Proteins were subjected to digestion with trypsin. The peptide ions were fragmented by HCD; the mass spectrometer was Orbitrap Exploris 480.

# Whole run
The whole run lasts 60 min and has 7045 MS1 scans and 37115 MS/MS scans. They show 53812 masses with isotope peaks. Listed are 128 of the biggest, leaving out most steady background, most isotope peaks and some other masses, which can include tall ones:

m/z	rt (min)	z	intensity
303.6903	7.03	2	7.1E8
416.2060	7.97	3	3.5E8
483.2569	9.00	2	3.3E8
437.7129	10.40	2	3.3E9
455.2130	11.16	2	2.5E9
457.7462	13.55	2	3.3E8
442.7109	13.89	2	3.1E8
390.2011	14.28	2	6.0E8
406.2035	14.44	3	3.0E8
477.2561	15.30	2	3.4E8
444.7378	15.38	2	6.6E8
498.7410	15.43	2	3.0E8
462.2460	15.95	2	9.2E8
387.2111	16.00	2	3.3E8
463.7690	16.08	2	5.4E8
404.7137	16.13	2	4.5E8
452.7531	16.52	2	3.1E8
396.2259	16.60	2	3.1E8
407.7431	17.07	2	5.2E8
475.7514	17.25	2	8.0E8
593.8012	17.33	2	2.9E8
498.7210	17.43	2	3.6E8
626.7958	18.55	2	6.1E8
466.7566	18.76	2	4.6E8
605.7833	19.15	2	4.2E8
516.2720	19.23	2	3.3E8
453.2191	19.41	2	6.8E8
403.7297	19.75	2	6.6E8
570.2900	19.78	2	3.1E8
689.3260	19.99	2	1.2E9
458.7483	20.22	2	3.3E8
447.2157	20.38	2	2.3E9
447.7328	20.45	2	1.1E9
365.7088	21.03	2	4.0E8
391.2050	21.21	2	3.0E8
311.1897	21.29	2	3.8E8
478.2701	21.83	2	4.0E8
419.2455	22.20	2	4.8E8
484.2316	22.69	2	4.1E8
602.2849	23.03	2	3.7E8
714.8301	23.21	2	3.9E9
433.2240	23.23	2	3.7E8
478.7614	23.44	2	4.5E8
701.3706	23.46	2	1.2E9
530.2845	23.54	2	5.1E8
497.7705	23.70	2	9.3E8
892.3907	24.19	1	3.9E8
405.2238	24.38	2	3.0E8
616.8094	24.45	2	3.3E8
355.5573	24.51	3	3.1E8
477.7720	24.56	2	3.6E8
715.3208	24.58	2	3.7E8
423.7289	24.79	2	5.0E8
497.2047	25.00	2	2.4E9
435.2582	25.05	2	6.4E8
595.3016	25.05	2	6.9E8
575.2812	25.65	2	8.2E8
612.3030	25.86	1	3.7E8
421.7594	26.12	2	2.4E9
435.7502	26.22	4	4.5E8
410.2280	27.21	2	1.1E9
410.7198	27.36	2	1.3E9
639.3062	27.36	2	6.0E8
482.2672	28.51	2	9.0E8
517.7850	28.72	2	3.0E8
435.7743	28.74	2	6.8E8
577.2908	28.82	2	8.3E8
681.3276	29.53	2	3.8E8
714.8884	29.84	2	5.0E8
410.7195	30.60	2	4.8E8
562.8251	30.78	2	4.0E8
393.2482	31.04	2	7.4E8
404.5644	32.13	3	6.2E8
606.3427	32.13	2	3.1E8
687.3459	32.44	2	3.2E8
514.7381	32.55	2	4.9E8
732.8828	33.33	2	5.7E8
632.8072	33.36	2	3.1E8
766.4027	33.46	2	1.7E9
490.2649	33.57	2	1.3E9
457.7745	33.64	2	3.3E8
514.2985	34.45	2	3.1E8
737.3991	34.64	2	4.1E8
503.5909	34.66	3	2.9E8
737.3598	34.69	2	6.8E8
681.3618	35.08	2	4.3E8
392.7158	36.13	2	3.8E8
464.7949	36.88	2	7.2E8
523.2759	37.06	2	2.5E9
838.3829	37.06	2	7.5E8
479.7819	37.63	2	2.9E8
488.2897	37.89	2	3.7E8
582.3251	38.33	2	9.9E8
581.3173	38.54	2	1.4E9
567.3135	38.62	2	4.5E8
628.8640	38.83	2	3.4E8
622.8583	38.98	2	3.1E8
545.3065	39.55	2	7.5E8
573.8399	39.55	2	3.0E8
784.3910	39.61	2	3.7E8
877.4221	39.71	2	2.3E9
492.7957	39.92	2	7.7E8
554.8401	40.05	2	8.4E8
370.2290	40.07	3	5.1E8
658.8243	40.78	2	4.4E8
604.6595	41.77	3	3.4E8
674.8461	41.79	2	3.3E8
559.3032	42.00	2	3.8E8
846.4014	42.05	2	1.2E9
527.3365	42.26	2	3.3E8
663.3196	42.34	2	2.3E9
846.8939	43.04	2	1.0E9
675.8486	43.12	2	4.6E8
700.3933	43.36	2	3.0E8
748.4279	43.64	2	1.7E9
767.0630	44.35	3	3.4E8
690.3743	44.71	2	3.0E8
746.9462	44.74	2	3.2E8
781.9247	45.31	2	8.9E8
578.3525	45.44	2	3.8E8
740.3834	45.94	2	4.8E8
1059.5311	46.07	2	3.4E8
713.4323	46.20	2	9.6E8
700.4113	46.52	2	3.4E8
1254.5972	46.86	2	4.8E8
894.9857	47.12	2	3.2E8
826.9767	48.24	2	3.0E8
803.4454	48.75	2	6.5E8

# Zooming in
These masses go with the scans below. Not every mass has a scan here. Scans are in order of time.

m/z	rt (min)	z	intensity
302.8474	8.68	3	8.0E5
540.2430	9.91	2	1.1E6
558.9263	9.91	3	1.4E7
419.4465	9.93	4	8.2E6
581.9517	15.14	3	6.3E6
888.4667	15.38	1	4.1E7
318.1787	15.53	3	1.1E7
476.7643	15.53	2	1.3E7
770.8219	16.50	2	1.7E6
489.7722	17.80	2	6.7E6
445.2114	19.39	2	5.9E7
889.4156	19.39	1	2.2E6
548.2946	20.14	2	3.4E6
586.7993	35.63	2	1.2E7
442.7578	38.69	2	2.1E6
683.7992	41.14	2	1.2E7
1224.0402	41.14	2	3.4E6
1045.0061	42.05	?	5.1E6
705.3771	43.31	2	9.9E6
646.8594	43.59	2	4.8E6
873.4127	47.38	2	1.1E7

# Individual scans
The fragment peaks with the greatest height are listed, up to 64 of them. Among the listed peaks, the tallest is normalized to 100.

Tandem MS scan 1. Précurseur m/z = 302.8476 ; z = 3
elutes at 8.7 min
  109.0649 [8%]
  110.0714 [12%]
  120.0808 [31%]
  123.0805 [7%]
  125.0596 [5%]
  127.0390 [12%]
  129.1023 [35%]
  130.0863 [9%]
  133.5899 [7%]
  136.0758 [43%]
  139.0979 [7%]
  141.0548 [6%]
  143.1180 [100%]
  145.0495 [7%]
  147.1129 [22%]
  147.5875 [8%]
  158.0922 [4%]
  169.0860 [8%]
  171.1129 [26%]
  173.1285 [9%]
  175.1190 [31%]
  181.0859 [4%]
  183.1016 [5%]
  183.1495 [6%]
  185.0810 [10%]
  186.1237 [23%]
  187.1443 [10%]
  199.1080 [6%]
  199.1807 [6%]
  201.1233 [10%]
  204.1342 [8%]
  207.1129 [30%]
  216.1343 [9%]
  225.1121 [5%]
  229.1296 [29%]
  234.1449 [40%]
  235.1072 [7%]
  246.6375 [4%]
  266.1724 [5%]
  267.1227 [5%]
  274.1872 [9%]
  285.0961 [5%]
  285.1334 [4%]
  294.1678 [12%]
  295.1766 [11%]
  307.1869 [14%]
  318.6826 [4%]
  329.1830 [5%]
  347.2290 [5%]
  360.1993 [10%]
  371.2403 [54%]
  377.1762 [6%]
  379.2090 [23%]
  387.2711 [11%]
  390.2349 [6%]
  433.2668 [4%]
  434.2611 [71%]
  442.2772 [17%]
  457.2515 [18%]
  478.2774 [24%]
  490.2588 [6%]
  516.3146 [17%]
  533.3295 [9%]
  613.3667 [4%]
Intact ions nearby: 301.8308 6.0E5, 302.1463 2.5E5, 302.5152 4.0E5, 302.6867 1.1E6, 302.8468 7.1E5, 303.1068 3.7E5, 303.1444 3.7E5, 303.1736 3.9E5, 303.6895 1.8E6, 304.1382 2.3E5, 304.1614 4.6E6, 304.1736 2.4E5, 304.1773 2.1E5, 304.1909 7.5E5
Identified fragments:
175.1190	y1 +R
274.1872	y2 +V
387.2711	y3 +L
516.3146	y4 +E
613.3667	y5 +P
307.1869	y5^2
294.1678	b2 +RH
147.5875	b2^2
158.0922	y1-17
266.1724	a2
110.0714	immonium H
Top candidate: RHPELVR - high

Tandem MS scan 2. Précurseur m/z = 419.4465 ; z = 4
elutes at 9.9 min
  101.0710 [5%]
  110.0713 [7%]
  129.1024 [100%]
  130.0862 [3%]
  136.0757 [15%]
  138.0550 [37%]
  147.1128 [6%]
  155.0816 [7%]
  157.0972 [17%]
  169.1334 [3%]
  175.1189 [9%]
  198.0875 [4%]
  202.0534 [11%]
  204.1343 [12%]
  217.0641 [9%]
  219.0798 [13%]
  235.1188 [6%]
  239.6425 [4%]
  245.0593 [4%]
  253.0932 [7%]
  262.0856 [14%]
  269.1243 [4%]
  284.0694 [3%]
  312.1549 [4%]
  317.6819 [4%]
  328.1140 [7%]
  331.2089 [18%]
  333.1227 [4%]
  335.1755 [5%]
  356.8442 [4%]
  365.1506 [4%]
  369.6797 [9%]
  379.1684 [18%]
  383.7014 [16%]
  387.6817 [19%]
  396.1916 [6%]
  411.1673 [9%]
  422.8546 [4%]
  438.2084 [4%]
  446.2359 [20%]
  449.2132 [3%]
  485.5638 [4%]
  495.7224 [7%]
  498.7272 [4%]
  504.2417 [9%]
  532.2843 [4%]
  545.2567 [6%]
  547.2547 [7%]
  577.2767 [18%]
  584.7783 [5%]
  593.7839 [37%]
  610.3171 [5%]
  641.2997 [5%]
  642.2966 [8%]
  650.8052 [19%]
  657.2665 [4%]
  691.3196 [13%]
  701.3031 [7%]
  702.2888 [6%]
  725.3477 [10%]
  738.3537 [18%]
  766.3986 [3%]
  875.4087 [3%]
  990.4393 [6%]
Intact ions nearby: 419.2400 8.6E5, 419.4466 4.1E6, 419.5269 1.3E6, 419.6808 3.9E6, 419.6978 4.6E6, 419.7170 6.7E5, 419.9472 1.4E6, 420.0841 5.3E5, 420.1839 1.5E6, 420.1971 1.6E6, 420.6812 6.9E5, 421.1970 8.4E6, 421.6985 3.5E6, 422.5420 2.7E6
Identified fragments:
147.1128	y1 +K
204.1343	y2 +G
504.2417	y6
641.2997	y7 +H
738.3537	y8 +P
369.6797	y8^2
875.4087	y9 +H
438.2084	y9^2
990.4393	y10 +D
495.7224	y10^2
545.2567	y11^2 +V
593.7839	y12^2 +P
396.1916	y12^3
650.8052	y13^2 +N
157.0972	b2 +GV
130.0862	y1-17
584.7783	y12-18^2
642.2966	y13-17^2
129.1024	a2
219.0798	int AM[Oxidation]
235.1188	int HP
253.0932	int DH
312.1549	int PVD
333.1227	int AM[Oxidation]N
449.2132	int PVDH
110.0713	immonium H
Top candidate: GVAM[Oxidation]NPVDHPHGGGEGK - very high
Likely co-fragmented peptide: M[Oxidation]NMDGVR, 2+, precursor 419.68. Ions: y1 175.1189, b2 262.0856, y3 331.2089, y4 446.2359, y5 577.2767, y6 691.3196

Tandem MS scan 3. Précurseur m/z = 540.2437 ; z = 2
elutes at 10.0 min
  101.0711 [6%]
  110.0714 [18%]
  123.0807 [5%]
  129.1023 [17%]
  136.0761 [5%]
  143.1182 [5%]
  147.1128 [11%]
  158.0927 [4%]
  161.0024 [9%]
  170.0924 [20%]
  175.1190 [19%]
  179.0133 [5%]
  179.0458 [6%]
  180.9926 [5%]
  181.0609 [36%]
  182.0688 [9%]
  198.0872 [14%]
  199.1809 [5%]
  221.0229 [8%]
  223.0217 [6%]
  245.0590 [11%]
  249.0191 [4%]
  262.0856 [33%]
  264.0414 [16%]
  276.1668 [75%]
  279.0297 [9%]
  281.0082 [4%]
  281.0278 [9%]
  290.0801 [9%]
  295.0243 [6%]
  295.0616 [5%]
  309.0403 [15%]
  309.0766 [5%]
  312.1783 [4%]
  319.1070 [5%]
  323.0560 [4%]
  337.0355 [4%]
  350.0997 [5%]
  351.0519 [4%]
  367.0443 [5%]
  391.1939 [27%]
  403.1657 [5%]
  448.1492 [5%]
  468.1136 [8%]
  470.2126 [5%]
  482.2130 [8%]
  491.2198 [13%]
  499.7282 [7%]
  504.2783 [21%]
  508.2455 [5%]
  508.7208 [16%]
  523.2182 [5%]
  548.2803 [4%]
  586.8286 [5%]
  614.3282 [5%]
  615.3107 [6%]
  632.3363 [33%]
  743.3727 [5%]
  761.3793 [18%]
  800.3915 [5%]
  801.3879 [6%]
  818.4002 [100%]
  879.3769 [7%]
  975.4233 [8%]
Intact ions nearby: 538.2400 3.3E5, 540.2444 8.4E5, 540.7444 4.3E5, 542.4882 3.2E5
Identified fragments:
175.1190	y1 +R
276.1668	y2 +T
391.1939	y3 +D
504.2783	y4 +I
632.3363	y5 +Q
761.3793	y6 +E
818.4002	y7 +G
262.0856	b2 +NM[Oxidation]
319.1070	b3 +G
448.1492	b4 +E
158.0927	y1-17
614.3282	y5-18
615.3107	y5-17
743.3727	y6-18
800.3915	y7-18
198.0872	b2-64
245.0590	b2-17
508.2455	precursor-64^2
101.0711	immonium Q
Top candidate: NM[Oxidation]GEQIDTR - very high

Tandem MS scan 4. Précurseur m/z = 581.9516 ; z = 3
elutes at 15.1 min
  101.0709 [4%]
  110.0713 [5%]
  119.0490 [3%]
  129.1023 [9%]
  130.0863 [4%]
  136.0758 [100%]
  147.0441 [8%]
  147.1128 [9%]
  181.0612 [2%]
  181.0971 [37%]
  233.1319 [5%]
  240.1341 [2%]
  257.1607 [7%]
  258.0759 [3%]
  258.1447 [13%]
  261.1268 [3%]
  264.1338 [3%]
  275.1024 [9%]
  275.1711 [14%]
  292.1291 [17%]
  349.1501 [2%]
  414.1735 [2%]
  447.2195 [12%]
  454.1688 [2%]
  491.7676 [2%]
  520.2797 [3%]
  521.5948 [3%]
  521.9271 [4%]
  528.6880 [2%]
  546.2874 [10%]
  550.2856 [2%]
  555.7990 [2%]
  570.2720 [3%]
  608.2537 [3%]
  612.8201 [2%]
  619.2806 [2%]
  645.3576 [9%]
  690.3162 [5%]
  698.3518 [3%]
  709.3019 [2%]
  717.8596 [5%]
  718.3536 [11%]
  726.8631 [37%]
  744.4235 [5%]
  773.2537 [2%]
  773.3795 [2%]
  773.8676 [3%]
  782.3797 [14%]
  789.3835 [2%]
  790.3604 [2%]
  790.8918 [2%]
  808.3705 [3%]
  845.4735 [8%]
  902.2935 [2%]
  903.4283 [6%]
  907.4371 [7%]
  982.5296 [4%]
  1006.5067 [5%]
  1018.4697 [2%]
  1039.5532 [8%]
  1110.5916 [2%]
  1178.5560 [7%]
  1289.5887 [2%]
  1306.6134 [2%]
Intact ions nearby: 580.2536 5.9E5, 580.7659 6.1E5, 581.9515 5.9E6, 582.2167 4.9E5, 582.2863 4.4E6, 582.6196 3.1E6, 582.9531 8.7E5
Identified fragments:
147.1128	y1 +K
275.1711	y2 +Q
447.2195	y4 +GD
546.2874	y5 +V
645.3576	y6 +V
744.4235	y7 +V
845.4735	y8 +T
982.5296	y9 +H
491.7676	y9^2
1039.5532	y10 +G
520.2797	y10^2
1110.5916	y11 +A
555.7990	y11^2
612.8201	y12^2 +N
698.3518	y14^2 +GN
726.8631	y15^2 +G
790.8918	y16^2 +Q
292.1291	b2 +YQ
349.1501	b3 +G
129.1023	y1-18
130.0863	y1-17
257.1607	y2-18
258.1447	y2-17
717.8596	y15-18^2
718.3536	y15-17^2
782.3797	y16-17^2
275.1024	b2-17
790.3604	b16-18^2
264.1338	a2
101.0709	immonium Q
110.0713	immonium H
136.0758	immonium Y
Top candidate: YQGGNNAGHTVVVGDQK - very high

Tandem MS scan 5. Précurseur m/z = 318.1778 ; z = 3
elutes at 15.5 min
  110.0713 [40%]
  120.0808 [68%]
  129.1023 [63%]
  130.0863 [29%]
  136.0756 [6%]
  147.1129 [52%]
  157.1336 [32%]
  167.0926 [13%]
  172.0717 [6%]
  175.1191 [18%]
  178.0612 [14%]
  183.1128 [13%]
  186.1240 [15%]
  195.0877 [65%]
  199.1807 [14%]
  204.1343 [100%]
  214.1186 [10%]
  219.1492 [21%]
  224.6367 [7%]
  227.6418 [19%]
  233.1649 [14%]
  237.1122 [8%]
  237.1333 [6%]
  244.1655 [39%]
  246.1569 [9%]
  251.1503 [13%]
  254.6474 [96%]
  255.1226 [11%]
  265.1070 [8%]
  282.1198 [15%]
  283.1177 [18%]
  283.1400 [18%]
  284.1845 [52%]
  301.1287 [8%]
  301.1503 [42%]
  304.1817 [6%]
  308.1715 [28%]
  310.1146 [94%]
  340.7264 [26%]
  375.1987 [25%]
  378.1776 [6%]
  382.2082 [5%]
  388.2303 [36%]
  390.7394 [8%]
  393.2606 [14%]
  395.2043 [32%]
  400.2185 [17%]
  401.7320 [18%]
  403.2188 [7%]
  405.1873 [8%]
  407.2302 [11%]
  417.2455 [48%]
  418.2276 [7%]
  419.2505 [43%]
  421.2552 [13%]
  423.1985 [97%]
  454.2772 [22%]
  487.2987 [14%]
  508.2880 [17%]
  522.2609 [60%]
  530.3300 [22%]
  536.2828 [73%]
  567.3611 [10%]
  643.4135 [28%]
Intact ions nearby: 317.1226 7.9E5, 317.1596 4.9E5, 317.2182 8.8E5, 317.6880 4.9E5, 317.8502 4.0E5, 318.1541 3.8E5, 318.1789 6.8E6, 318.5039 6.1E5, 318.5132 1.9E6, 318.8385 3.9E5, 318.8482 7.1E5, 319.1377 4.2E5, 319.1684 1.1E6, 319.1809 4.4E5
Identified fragments:
147.1129	y1 +K
204.1343	y2 +G
417.2455	y4 +VN
530.3300	y5 +I
643.4135	y6 +L
390.7394	y7^2 +H
419.2505	y8^2 +G
310.1146	b3 +DGH
423.1985	b4 +L
536.2828	b5 +I
375.1987	b7^2 +VN
129.1023	y1-18
130.0863	y1-17
186.1240	y2-18
301.1503	y3-17
400.2185	y4-17
405.1873	b4-18
282.1198	a3
395.2043	a4
508.2880	a5
167.0926	int GH-28
172.0717	int NG
195.0877	int GH
214.1186	int VN
251.1503	int HL
308.1715	int GHL
421.2552	int GHLI
110.0713	immonium H
Top candidate: DGHLIVNGK - very high

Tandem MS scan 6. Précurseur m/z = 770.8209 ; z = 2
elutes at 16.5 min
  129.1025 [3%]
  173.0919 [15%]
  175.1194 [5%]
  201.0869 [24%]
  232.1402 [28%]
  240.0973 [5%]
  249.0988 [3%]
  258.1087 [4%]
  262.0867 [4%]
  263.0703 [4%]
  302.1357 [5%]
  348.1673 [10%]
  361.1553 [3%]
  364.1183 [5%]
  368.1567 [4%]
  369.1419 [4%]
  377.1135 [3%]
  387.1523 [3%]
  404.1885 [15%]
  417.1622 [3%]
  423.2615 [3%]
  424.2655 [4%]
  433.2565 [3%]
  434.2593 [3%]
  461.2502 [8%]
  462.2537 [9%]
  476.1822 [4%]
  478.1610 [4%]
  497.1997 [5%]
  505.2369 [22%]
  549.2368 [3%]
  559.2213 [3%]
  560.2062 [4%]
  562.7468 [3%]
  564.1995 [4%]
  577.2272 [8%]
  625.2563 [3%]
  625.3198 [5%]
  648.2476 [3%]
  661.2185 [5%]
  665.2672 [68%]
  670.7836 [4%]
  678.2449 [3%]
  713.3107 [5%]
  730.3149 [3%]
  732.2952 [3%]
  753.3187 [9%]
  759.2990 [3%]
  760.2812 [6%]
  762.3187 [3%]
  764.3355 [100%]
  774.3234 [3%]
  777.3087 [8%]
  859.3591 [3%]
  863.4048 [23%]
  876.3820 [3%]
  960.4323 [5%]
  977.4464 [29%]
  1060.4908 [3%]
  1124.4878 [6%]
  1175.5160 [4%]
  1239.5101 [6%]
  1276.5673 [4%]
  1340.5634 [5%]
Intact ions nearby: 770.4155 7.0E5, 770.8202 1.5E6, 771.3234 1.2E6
Identified fragments:
175.1194	y1 +R
232.1402	y2 +G
404.1885	y4 +GD
505.2369	y5 +T
665.2672	y6 +C[Carbamidomethyl]
764.3355	y7 +V
863.4048	y8 +V
977.4464	y9 +N
1124.4878	y10 +M[Oxidation]
562.7468	y10^2
1239.5101	y11 +D
1340.5634	y12 +T
670.7836	y12^2
201.0869	b2 +AE
302.1357	b3 +T
417.1622	b4 +D
564.1995	b5 +M[Oxidation]
678.2449	b6 +N
777.3087	b7 +V
876.3820	b8 +V
648.2476	y6-17
960.4323	y9-17
1060.4908	y10-64
1175.5160	y11-64
1276.5673	y12-64
661.2185	b6-17
713.3107	b7-64
759.2990	b7-18
760.2812	b7-17
859.3591	b8-17
173.0919	a2
262.0867	int M[Oxidation]N
263.0703	int DM[Oxidation]
361.1553	int M[Oxidation]NV
364.1183	int TDM[Oxidation]
377.1135	int DM[Oxidation]N
476.1822	int DM[Oxidation]NV
478.1610	int TDM[Oxidation]N
Top candidate: AETDM[Oxidation]NVVC[Carbamidomethyl]TGDGR - very high

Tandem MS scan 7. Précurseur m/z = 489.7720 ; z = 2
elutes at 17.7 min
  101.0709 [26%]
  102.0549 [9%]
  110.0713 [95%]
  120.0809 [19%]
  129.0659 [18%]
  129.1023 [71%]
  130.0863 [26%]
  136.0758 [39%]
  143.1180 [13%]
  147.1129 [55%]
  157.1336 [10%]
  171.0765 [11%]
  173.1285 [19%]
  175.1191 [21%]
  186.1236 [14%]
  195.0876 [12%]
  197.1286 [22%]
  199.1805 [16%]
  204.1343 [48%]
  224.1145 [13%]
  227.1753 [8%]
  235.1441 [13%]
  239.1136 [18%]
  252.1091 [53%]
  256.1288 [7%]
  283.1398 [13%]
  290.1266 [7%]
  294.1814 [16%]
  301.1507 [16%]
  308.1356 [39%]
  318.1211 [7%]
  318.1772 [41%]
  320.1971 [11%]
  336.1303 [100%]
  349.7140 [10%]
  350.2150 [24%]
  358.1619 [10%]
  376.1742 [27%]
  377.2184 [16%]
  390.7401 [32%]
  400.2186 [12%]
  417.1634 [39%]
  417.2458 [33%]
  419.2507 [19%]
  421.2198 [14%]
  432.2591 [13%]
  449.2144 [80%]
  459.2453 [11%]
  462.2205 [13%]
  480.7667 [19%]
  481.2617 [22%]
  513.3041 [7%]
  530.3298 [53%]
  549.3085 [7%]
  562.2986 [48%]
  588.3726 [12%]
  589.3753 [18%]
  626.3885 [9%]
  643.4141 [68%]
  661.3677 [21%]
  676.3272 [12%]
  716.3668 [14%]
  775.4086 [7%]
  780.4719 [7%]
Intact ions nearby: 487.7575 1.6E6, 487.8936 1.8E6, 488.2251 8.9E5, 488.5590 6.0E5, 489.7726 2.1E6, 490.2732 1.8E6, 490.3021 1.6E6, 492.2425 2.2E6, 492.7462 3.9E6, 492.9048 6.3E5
Against scan 5, this peptide measures about 26.02 Da heavier. Recurring here: scan 5's y1, y2, y4, y5, y6, y7^2 and y8^2. Shifted by that mass: that scan's b3 to 336.1303, b4 to 449.2144, b5 to 562.2986.
Identified fragments:
147.1129	y1 +K
204.1343	y2 +G
318.1772	y3 +N
417.2458	y4 +V
530.3298	y5 +I
643.4141	y6 +L
780.4719	y7 +H
390.7401	y7^2
419.2507	y8^2 +G
336.1303	b3 +[Delta:H(2)C(2)]-DGH
449.2144	b4 +L
562.2986	b5 +I
661.3677	b6 +V
775.4086	b7 +N
129.1023	y1-18
130.0863	y1-17
186.1236	y2-18
301.1507	y3-17
400.2186	y4-17
513.3041	y5-17
626.3885	y6-17
318.1211	b3-18
171.0765	a2
308.1356	a3
421.2198	a4
480.7667	precursor-18^2
481.2617	precursor-17^2
195.0876	int GH
199.1805	int LI-28
227.1753	int LI
110.0713	immonium H
Top candidate: [Delta:H(2)C(2)]-DGHLIVNGK - high

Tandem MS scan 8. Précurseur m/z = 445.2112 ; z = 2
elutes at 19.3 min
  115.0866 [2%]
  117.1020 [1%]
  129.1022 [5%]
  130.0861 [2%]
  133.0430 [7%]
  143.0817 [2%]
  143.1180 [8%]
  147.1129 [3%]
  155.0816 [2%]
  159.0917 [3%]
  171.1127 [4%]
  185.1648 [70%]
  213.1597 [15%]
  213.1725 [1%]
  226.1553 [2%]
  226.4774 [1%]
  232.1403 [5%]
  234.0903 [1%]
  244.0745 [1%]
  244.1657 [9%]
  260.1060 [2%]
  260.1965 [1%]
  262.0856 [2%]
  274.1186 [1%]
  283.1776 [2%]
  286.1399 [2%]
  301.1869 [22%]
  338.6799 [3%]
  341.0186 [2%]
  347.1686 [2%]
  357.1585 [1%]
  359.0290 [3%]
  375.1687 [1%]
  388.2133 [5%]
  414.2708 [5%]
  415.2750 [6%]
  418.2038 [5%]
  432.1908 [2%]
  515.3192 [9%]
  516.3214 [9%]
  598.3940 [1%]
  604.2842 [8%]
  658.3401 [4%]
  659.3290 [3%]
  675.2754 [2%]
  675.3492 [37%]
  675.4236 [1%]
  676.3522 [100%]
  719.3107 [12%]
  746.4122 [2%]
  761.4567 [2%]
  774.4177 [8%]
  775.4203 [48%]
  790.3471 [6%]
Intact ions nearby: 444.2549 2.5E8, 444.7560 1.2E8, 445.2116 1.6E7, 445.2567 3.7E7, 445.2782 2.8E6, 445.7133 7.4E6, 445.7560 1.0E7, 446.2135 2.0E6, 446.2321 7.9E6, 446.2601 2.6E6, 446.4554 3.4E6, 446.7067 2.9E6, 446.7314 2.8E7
Identified fragments:
232.1403	y2 +GR
347.1686	y3 +D
418.2038	y4 +A
604.2842	y5 +W
719.3107	y6 +D
790.3471	y7 +A
171.1127	b2 +VA
286.1399	b3 +D
143.1180	a2
159.0917	immonium W
Top candidate: VADWADGR - high
Likely co-fragmented peptide: IVC[Carbamidomethyl]TIGPK, 2+, precursor 444.25. Ions: y1 147.1129, b2 213.1597, y2 244.1657, y3 301.1869, y4 414.2708, y5 515.3192, y6 675.3492, y7 774.4177

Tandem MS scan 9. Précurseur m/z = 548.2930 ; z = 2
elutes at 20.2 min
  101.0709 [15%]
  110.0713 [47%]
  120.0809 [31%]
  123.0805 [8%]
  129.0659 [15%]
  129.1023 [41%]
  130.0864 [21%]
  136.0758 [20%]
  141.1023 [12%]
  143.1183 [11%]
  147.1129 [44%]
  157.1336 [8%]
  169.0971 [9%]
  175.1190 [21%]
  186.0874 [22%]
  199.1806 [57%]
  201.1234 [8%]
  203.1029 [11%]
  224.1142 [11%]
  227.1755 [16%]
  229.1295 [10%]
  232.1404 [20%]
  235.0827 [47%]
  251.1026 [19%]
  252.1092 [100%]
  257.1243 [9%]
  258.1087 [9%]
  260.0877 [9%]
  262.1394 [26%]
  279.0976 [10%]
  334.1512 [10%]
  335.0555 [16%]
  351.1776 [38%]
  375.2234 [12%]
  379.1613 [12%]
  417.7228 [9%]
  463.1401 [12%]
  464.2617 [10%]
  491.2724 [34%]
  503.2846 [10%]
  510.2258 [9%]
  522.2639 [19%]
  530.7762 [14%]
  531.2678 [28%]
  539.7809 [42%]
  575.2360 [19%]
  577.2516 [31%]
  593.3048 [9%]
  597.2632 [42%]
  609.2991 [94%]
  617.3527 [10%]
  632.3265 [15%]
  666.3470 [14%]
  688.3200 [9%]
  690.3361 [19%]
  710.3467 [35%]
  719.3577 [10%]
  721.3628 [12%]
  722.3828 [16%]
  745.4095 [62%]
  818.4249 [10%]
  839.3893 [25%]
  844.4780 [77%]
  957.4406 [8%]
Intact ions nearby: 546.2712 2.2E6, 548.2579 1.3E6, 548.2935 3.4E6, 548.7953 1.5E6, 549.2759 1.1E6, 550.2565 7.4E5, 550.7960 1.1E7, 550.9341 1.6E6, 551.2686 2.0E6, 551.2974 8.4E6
Identified fragments:
147.1129	y1 +K
262.1394	y2 +D
375.2234	y3 +L
503.2846	y4 +Q
632.3265	y5 +E
745.4095	y6 +L
844.4780	y7 +V
491.2724	y8^2 +H
252.1092	b2 +NH
351.1776	b3 +V
464.2617	b4 +L
593.3048	b5 +E
721.3628	b6 +Q
417.7228	b7^2 +L
129.1023	y1-18
130.0864	y1-17
235.0827	b2-17
334.1512	b3-17
224.1142	a2
539.7809	precursor-17^2
258.1087	int EQ
101.0709	immonium Q
110.0713	immonium H
Top candidate: NHVLEQLDK - very high

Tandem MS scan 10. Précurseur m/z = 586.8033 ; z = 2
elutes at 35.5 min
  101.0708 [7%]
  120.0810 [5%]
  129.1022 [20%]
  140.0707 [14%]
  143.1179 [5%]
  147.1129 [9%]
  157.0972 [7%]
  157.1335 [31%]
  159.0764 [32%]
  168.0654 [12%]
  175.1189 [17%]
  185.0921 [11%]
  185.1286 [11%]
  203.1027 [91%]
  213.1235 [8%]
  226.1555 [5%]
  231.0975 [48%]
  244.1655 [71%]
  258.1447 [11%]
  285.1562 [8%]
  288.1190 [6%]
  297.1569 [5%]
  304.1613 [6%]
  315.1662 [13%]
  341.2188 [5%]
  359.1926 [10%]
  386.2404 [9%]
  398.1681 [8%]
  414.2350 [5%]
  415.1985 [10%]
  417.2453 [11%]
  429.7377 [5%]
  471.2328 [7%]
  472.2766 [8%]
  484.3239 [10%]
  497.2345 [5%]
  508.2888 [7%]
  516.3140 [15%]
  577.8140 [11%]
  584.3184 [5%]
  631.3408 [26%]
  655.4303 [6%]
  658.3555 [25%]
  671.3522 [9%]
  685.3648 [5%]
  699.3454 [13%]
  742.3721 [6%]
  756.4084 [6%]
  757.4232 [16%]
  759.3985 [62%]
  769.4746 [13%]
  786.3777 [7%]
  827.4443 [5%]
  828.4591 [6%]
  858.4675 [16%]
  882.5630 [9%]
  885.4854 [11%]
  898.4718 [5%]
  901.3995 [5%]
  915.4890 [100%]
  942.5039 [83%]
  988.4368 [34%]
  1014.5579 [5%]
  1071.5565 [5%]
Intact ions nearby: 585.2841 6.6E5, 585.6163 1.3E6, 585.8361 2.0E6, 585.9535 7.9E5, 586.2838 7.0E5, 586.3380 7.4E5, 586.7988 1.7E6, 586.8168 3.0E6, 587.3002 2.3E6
Identified fragments:
147.1129	y1 +K
244.1655	y2 +P
359.1926	y3 +D
472.2766	y4 +L
658.3555	y5 +W
757.4232	y6 +V
828.4591	y7 +A
885.4854	y8 +G
942.5039	y9 +G
1071.5565	y10 +E
231.0975	b2 +TE
288.1190	b3 +G
129.1022	y1-18
226.1555	y2-18
398.1681	b5-18
497.2345	b6-18
203.1027	a2
285.1562	int GGAV
415.1985	int WLD
Top candidate: TEGGAVWLDPK - very high
Likely co-fragmented peptide: TGVGVQDVLER, 2+, precursor 586.82. Ions: b2 159.0764, y1 175.1189, b3 258.1447, y2 304.1613, b4 315.1662, b5 414.2350, y3 417.2453, y4 516.3140, y5 631.3408, y6 759.3985, y7 858.4675, y8 915.4890, y9 1014.5579

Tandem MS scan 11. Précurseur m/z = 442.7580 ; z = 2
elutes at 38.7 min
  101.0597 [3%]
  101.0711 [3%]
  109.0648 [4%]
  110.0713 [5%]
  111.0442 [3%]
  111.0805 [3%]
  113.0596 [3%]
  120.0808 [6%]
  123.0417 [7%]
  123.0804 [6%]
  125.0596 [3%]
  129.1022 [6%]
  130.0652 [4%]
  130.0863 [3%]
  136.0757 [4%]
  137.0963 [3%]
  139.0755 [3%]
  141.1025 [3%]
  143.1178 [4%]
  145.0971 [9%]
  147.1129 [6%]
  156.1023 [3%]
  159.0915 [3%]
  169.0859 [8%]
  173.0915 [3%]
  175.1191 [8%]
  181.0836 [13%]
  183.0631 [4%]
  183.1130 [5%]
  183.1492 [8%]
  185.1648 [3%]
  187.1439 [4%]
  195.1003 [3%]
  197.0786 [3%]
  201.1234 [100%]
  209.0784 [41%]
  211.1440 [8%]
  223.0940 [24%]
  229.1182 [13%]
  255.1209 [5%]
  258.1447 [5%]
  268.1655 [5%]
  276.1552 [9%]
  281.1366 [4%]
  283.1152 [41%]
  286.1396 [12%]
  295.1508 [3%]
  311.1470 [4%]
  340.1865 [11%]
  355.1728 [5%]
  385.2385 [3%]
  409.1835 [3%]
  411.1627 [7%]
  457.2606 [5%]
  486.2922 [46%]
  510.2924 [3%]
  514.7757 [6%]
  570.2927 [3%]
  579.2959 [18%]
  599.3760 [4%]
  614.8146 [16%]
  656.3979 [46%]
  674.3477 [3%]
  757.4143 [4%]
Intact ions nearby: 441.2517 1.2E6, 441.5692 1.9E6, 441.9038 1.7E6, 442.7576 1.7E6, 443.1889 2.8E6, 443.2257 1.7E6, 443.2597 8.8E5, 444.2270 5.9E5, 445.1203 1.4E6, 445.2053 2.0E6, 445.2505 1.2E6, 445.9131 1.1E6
Identified fragments:
147.1129	y1 +K
276.1552	y2 +E
486.2922	y4 +PL
599.3760	y5 +L
656.3979	y6 +G
229.1182	b2 +DL
286.1396	b3 +G
129.1022	y1-18
130.0863	y1-17
201.1234	a2
258.1447	a3
183.1492	int LP-28
211.1440	int LP
268.1655	int GLP
340.1865	int PLE
Top candidate: DLGLPLEK - very high

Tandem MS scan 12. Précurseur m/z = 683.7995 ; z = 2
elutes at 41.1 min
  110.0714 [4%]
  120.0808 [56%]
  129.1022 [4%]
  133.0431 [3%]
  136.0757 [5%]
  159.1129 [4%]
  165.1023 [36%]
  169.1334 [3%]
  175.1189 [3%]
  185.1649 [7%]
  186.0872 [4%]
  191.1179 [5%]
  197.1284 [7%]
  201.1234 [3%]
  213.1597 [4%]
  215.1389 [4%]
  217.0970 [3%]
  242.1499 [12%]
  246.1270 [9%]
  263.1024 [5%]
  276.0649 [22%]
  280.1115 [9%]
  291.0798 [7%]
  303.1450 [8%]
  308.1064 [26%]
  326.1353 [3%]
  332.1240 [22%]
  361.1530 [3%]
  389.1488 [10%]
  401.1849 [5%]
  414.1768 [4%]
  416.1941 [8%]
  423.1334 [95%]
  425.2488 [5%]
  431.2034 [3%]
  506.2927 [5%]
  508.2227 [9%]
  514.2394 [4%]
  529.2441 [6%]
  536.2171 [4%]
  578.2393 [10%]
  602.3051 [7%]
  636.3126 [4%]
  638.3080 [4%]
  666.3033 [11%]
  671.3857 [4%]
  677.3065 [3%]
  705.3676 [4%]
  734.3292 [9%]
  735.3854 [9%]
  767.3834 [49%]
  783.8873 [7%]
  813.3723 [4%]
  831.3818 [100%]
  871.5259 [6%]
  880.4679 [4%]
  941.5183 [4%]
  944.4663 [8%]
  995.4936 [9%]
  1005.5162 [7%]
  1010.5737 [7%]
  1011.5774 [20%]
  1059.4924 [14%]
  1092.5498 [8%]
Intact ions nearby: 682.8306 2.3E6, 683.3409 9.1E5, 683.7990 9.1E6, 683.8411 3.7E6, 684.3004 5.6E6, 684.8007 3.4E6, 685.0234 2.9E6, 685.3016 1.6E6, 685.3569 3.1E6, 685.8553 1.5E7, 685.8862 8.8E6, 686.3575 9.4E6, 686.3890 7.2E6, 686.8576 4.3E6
Identified fragments:
303.1450	y2 +HF
431.2034	y3 +Q
578.2393	y4 +M[Oxidation]
677.3065	y5 +V
734.3292	y6 +G
831.3818	y7 +P
416.1941	y7^2
944.4663	y8 +L
1059.4924	y9 +D
308.1064	b2 +FC[Carbamidomethyl]
423.1334	b3 +D
536.2171	b4 +L
414.1768	y3-17
514.2394	y4-64
767.3834	y7-64
880.4679	y8-64
995.4936	y9-64
280.1115	a2
508.2227	a4
276.0649	int C[Carbamidomethyl]D
389.1488	int C[Carbamidomethyl]DL
401.1849	int PGVM[Oxidation]
529.2441	int PGVM[Oxidation]Q
666.3033	int PGVM[Oxidation]QH
110.0714	immonium H
120.0808	immonium F
133.0431	immonium C(cam)
Top candidate: FC[Carbamidomethyl]DLPGVM[Oxidation]QHF - very high

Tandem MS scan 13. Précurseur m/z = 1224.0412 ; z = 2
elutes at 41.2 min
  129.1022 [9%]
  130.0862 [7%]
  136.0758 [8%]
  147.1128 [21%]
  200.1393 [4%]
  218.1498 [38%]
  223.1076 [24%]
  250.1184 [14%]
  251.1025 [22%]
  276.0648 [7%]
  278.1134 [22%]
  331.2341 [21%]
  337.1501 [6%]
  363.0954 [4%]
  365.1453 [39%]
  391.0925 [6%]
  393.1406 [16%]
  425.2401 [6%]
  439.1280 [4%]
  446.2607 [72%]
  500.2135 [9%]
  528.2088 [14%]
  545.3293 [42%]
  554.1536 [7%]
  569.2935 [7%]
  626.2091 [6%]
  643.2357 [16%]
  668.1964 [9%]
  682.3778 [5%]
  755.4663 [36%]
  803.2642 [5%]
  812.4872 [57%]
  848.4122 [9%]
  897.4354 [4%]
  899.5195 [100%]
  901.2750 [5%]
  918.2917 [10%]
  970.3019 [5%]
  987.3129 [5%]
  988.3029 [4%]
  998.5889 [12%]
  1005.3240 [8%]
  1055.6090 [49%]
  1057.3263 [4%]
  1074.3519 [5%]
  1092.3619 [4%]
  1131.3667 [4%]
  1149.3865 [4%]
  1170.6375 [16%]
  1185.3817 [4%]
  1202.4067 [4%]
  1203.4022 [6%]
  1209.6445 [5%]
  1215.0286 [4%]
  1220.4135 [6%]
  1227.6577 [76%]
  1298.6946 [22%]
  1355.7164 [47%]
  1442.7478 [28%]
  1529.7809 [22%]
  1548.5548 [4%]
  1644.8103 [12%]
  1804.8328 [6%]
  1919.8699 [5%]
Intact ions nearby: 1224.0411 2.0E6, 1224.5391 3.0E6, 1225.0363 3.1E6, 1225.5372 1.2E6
Identified fragments:
147.1128	y1 +K
218.1498	y2 +A
331.2341	y3 +I
446.2607	y4 +D
545.3293	y5 +V
755.4663	y7 +PI
812.4872	y8 +G
899.5195	y9 +S
998.5889	y10 +V
1055.6090	y11 +G
1170.6375	y12 +D
1227.6577	y13 +G
1298.6946	y14 +A
1355.7164	y15 +G
1442.7478	y16 +S
1529.7809	y17 +S
1644.8103	y18 +D
1804.8328	y19 +C[Carbamidomethyl]
1919.8699	y20 +D
251.1025	b2 +SY
365.1453	b3 +N
528.2088	b4 +Y
643.2357	b5 +D
803.2642	b6 +C[Carbamidomethyl]
918.2917	b7 +D
1005.3240	b8 +S
1092.3619	b9 +S
1149.3865	b10 +G
1220.4135	b11 +A
1548.5548	b15
129.1022	y1-18
130.0862	y1-17
200.1393	y2-18
1209.6445	y13-18
626.2091	b5-17
901.2750	b7-17
987.3129	b8-18
988.3029	b8-17
1074.3519	b9-18
1131.3667	b10-18
1202.4067	b11-18
223.1076	a2
337.1501	a3
500.2135	a4
1215.0286	precursor-18^2
250.1184	int YN-28
276.0648	int DC[Carbamidomethyl]
278.1134	int YN
363.0954	int C[Carbamidomethyl]DS
391.0925	int DC[Carbamidomethyl]D
393.1406	int NYD
425.2401	int PIVD
439.1280	int YDC[Carbamidomethyl]
554.1536	int YDC[Carbamidomethyl]D
136.0758	immonium Y
1203.4022	b11-18 M+1
Top candidate: SYNYDC[Carbamidomethyl]DSSGAGDGVSGPIVDIAK - very high

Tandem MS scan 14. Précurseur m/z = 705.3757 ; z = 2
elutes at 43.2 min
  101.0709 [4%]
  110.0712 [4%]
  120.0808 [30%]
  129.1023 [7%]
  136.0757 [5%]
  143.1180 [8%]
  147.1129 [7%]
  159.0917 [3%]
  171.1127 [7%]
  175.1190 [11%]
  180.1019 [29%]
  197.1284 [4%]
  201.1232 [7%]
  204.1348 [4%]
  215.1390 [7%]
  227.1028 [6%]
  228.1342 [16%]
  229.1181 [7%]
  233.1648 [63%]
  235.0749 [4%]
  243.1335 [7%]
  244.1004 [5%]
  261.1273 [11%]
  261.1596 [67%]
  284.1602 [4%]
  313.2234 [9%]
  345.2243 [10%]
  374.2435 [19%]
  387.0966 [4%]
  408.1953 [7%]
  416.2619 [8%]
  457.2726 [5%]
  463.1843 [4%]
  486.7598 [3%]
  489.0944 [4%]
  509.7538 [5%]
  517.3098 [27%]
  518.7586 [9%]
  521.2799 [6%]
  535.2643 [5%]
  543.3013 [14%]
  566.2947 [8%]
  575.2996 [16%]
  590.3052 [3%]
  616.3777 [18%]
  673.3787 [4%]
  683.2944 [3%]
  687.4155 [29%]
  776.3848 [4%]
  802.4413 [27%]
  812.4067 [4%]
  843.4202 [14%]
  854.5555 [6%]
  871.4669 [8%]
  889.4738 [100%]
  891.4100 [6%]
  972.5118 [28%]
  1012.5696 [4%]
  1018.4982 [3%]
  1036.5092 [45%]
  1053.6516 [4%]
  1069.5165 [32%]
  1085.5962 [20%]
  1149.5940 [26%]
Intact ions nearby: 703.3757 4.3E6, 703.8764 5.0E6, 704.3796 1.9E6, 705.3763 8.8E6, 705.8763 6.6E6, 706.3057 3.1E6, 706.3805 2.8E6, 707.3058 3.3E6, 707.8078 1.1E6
Identified fragments:
175.1190	y1 +R
345.2243	y3 +GL
416.2619	y4 +A
517.3098	y5 +T
616.3777	y6 +V
687.4155	y7 +A
802.4413	y8 +D
889.4738	y9 +S
1036.5092	y10 +M[Oxidation]
518.7586	y10^2
1149.5940	y11 +L
575.2996	y11^2
261.1596	b2 +LF
374.2435	b3 +L
521.2799	b4 +M[Oxidation]
871.4669	y9-18
972.5118	y10-64
1018.4982	y10-18
486.7598	y10-64^2
509.7538	y10-18^2
1085.5962	y11-64
543.3013	y11-64^2
566.2947	y11-18^2
590.3052	b5-18
233.1648	a2
673.3787	precursor-64^2
143.1180	int AV-28
171.1127	int AV
201.1232	int VT
235.0749	int M[Oxidation]S
261.1273	int LM[Oxidation]
408.1953	int FLM[Oxidation]
463.1843	int LM[Oxidation]SD
120.0808	immonium F
Top candidate: LFLM[Oxidation]SDAVTAGLR - very high

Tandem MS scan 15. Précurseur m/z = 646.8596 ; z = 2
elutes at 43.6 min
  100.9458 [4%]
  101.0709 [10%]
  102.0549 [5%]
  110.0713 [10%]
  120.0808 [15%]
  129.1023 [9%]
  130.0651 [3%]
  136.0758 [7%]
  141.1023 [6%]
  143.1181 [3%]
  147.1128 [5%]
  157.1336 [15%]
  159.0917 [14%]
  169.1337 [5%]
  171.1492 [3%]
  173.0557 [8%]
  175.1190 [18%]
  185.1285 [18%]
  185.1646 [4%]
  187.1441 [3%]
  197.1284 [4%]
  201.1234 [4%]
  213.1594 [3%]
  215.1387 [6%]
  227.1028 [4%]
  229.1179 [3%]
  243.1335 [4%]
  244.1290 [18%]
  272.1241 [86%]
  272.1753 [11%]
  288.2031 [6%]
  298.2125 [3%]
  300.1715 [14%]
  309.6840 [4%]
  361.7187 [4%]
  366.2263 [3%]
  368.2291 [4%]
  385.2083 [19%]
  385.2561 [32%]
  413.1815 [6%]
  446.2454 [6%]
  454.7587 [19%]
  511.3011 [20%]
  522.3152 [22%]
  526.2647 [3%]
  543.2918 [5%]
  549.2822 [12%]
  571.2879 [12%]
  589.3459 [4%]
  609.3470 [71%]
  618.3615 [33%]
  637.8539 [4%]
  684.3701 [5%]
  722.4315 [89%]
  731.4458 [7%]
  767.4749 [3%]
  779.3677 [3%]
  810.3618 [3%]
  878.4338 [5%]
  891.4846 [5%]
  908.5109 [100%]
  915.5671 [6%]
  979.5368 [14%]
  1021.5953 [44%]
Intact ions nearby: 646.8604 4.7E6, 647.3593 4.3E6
Identified fragments:
175.1190	y1 +R
288.2031	y2 +L
385.2561	y3 +P
522.3152	y4 +H
609.3470	y5 +S
722.4315	y6 +L
361.7187	y6^2
908.5109	y7 +W
454.7587	y7^2
1021.5953	y8 +L
511.3011	y8^2
589.3459	y10^2 +GV
173.0557	b2 +DG
272.1241	b3 +V
385.2083	b4 +L
571.2879	b5 +W
684.3701	b6 +L
368.2291	y3-17
891.4846	y7-17
446.2454	y7-17^2
244.1290	a3
543.2918	a5
637.8539	precursor-18^2
185.1646	int VL-28
201.1234	int LS
213.1594	int VL
272.1753	int LW-28
300.1715	int LW
110.0713	immonium H
159.0917	immonium W
Top candidate: DGVLWLSHPLR - very high

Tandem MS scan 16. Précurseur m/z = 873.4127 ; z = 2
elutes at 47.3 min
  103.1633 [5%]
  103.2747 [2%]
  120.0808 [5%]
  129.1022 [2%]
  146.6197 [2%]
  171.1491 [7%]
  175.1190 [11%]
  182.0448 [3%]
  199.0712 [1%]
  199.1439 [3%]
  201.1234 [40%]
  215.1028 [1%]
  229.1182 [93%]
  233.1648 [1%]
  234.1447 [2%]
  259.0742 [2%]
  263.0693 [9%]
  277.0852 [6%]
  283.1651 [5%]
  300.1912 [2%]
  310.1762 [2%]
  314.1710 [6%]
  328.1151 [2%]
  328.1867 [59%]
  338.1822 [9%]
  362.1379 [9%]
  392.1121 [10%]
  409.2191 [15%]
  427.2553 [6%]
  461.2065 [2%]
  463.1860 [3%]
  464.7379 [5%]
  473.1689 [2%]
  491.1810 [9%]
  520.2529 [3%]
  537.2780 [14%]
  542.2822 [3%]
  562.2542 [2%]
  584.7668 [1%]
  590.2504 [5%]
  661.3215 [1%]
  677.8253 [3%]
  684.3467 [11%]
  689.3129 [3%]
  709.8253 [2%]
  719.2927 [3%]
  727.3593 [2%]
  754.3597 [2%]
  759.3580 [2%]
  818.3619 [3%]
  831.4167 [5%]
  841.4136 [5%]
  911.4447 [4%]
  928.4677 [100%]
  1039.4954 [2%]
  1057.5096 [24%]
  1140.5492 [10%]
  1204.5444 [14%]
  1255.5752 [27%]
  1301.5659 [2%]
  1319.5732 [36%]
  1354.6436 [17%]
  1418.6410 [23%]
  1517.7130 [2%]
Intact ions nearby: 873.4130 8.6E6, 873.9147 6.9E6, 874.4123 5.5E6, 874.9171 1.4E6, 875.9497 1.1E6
Identified fragments:
175.1190	y1 +R
338.1822	y2 +Y
409.2191	y3 +A
537.2780	y4 +Q
684.3467	y5 +F
831.4167	y6 +F
928.4677	y7 +P
464.7379	y7^2
1057.5096	y8 +E
1204.5444	y9 +M[Oxidation]
1319.5732	y10 +D
1418.6410	y11 +V
709.8253	y11^2
1517.7130	y12 +V
759.3580	y12^2
229.1182	b2 +DL
328.1867	b3 +V
427.2553	b4 +V
542.2822	b5 +D
689.3129	b6 +M[Oxidation]
818.3619	b7 +E
520.2529	y4-17
911.4447	y7-17
1039.4954	y8-18
1140.5492	y9-64
1255.5752	y10-64
1301.5659	y10-18
1354.6436	y11-64
677.8253	y11-64^2
727.3593	y12-64^2
310.1762	b3-18
754.3597	b7-64
201.1234	a2
300.1912	a3
661.3215	a6
841.4136	precursor-64^2
171.1491	int VV-28
199.1439	int VV
215.1028	int VD
259.0742	int M[Oxidation]E-18
263.0693	int DM[Oxidation]
277.0852	int M[Oxidation]E
314.1710	int VVD
362.1379	int VDM[Oxidation]
392.1121	int DM[Oxidation]E
461.2065	int VVDM[Oxidation]
491.1810	int VDM[Oxidation]E
120.0808	immonium F
Top candidate: DLVVDM[Oxidation]EPFFQAYR - very high

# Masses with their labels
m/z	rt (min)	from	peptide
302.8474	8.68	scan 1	RHPELVR
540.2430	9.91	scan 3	NM[Oxidation]GEQIDTR
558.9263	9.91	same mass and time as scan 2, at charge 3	GVAM[Oxidation]NPVDHPHGGGEGK
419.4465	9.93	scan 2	GVAM[Oxidation]NPVDHPHGGGEGK
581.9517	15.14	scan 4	YQGGNNAGHTVVVGDQK
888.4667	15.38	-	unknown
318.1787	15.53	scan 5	DGHLIVNGK
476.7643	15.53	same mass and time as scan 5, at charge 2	DGHLIVNGK
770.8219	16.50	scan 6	AETDM[Oxidation]NVVC[Carbamidomethyl]TGDGR
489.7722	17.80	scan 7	[Delta:H(2)C(2)]-DGHLIVNGK
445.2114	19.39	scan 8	VADWADGR
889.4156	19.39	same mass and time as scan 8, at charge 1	VADWADGR
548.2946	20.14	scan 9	NHVLEQLDK
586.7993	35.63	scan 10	TEGGAVWLDPK
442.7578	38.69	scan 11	DLGLPLEK
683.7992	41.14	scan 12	FC[Carbamidomethyl]DLPGVM[Oxidation]QHF
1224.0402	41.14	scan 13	SYNYDC[Carbamidomethyl]DSSGAGDGVSGPIVDIAK
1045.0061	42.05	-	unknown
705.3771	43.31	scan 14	LFLM[Oxidation]SDAVTAGLR
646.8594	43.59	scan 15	DGVLWLSHPLR
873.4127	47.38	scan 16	DLVVDM[Oxidation]EPFFQAYR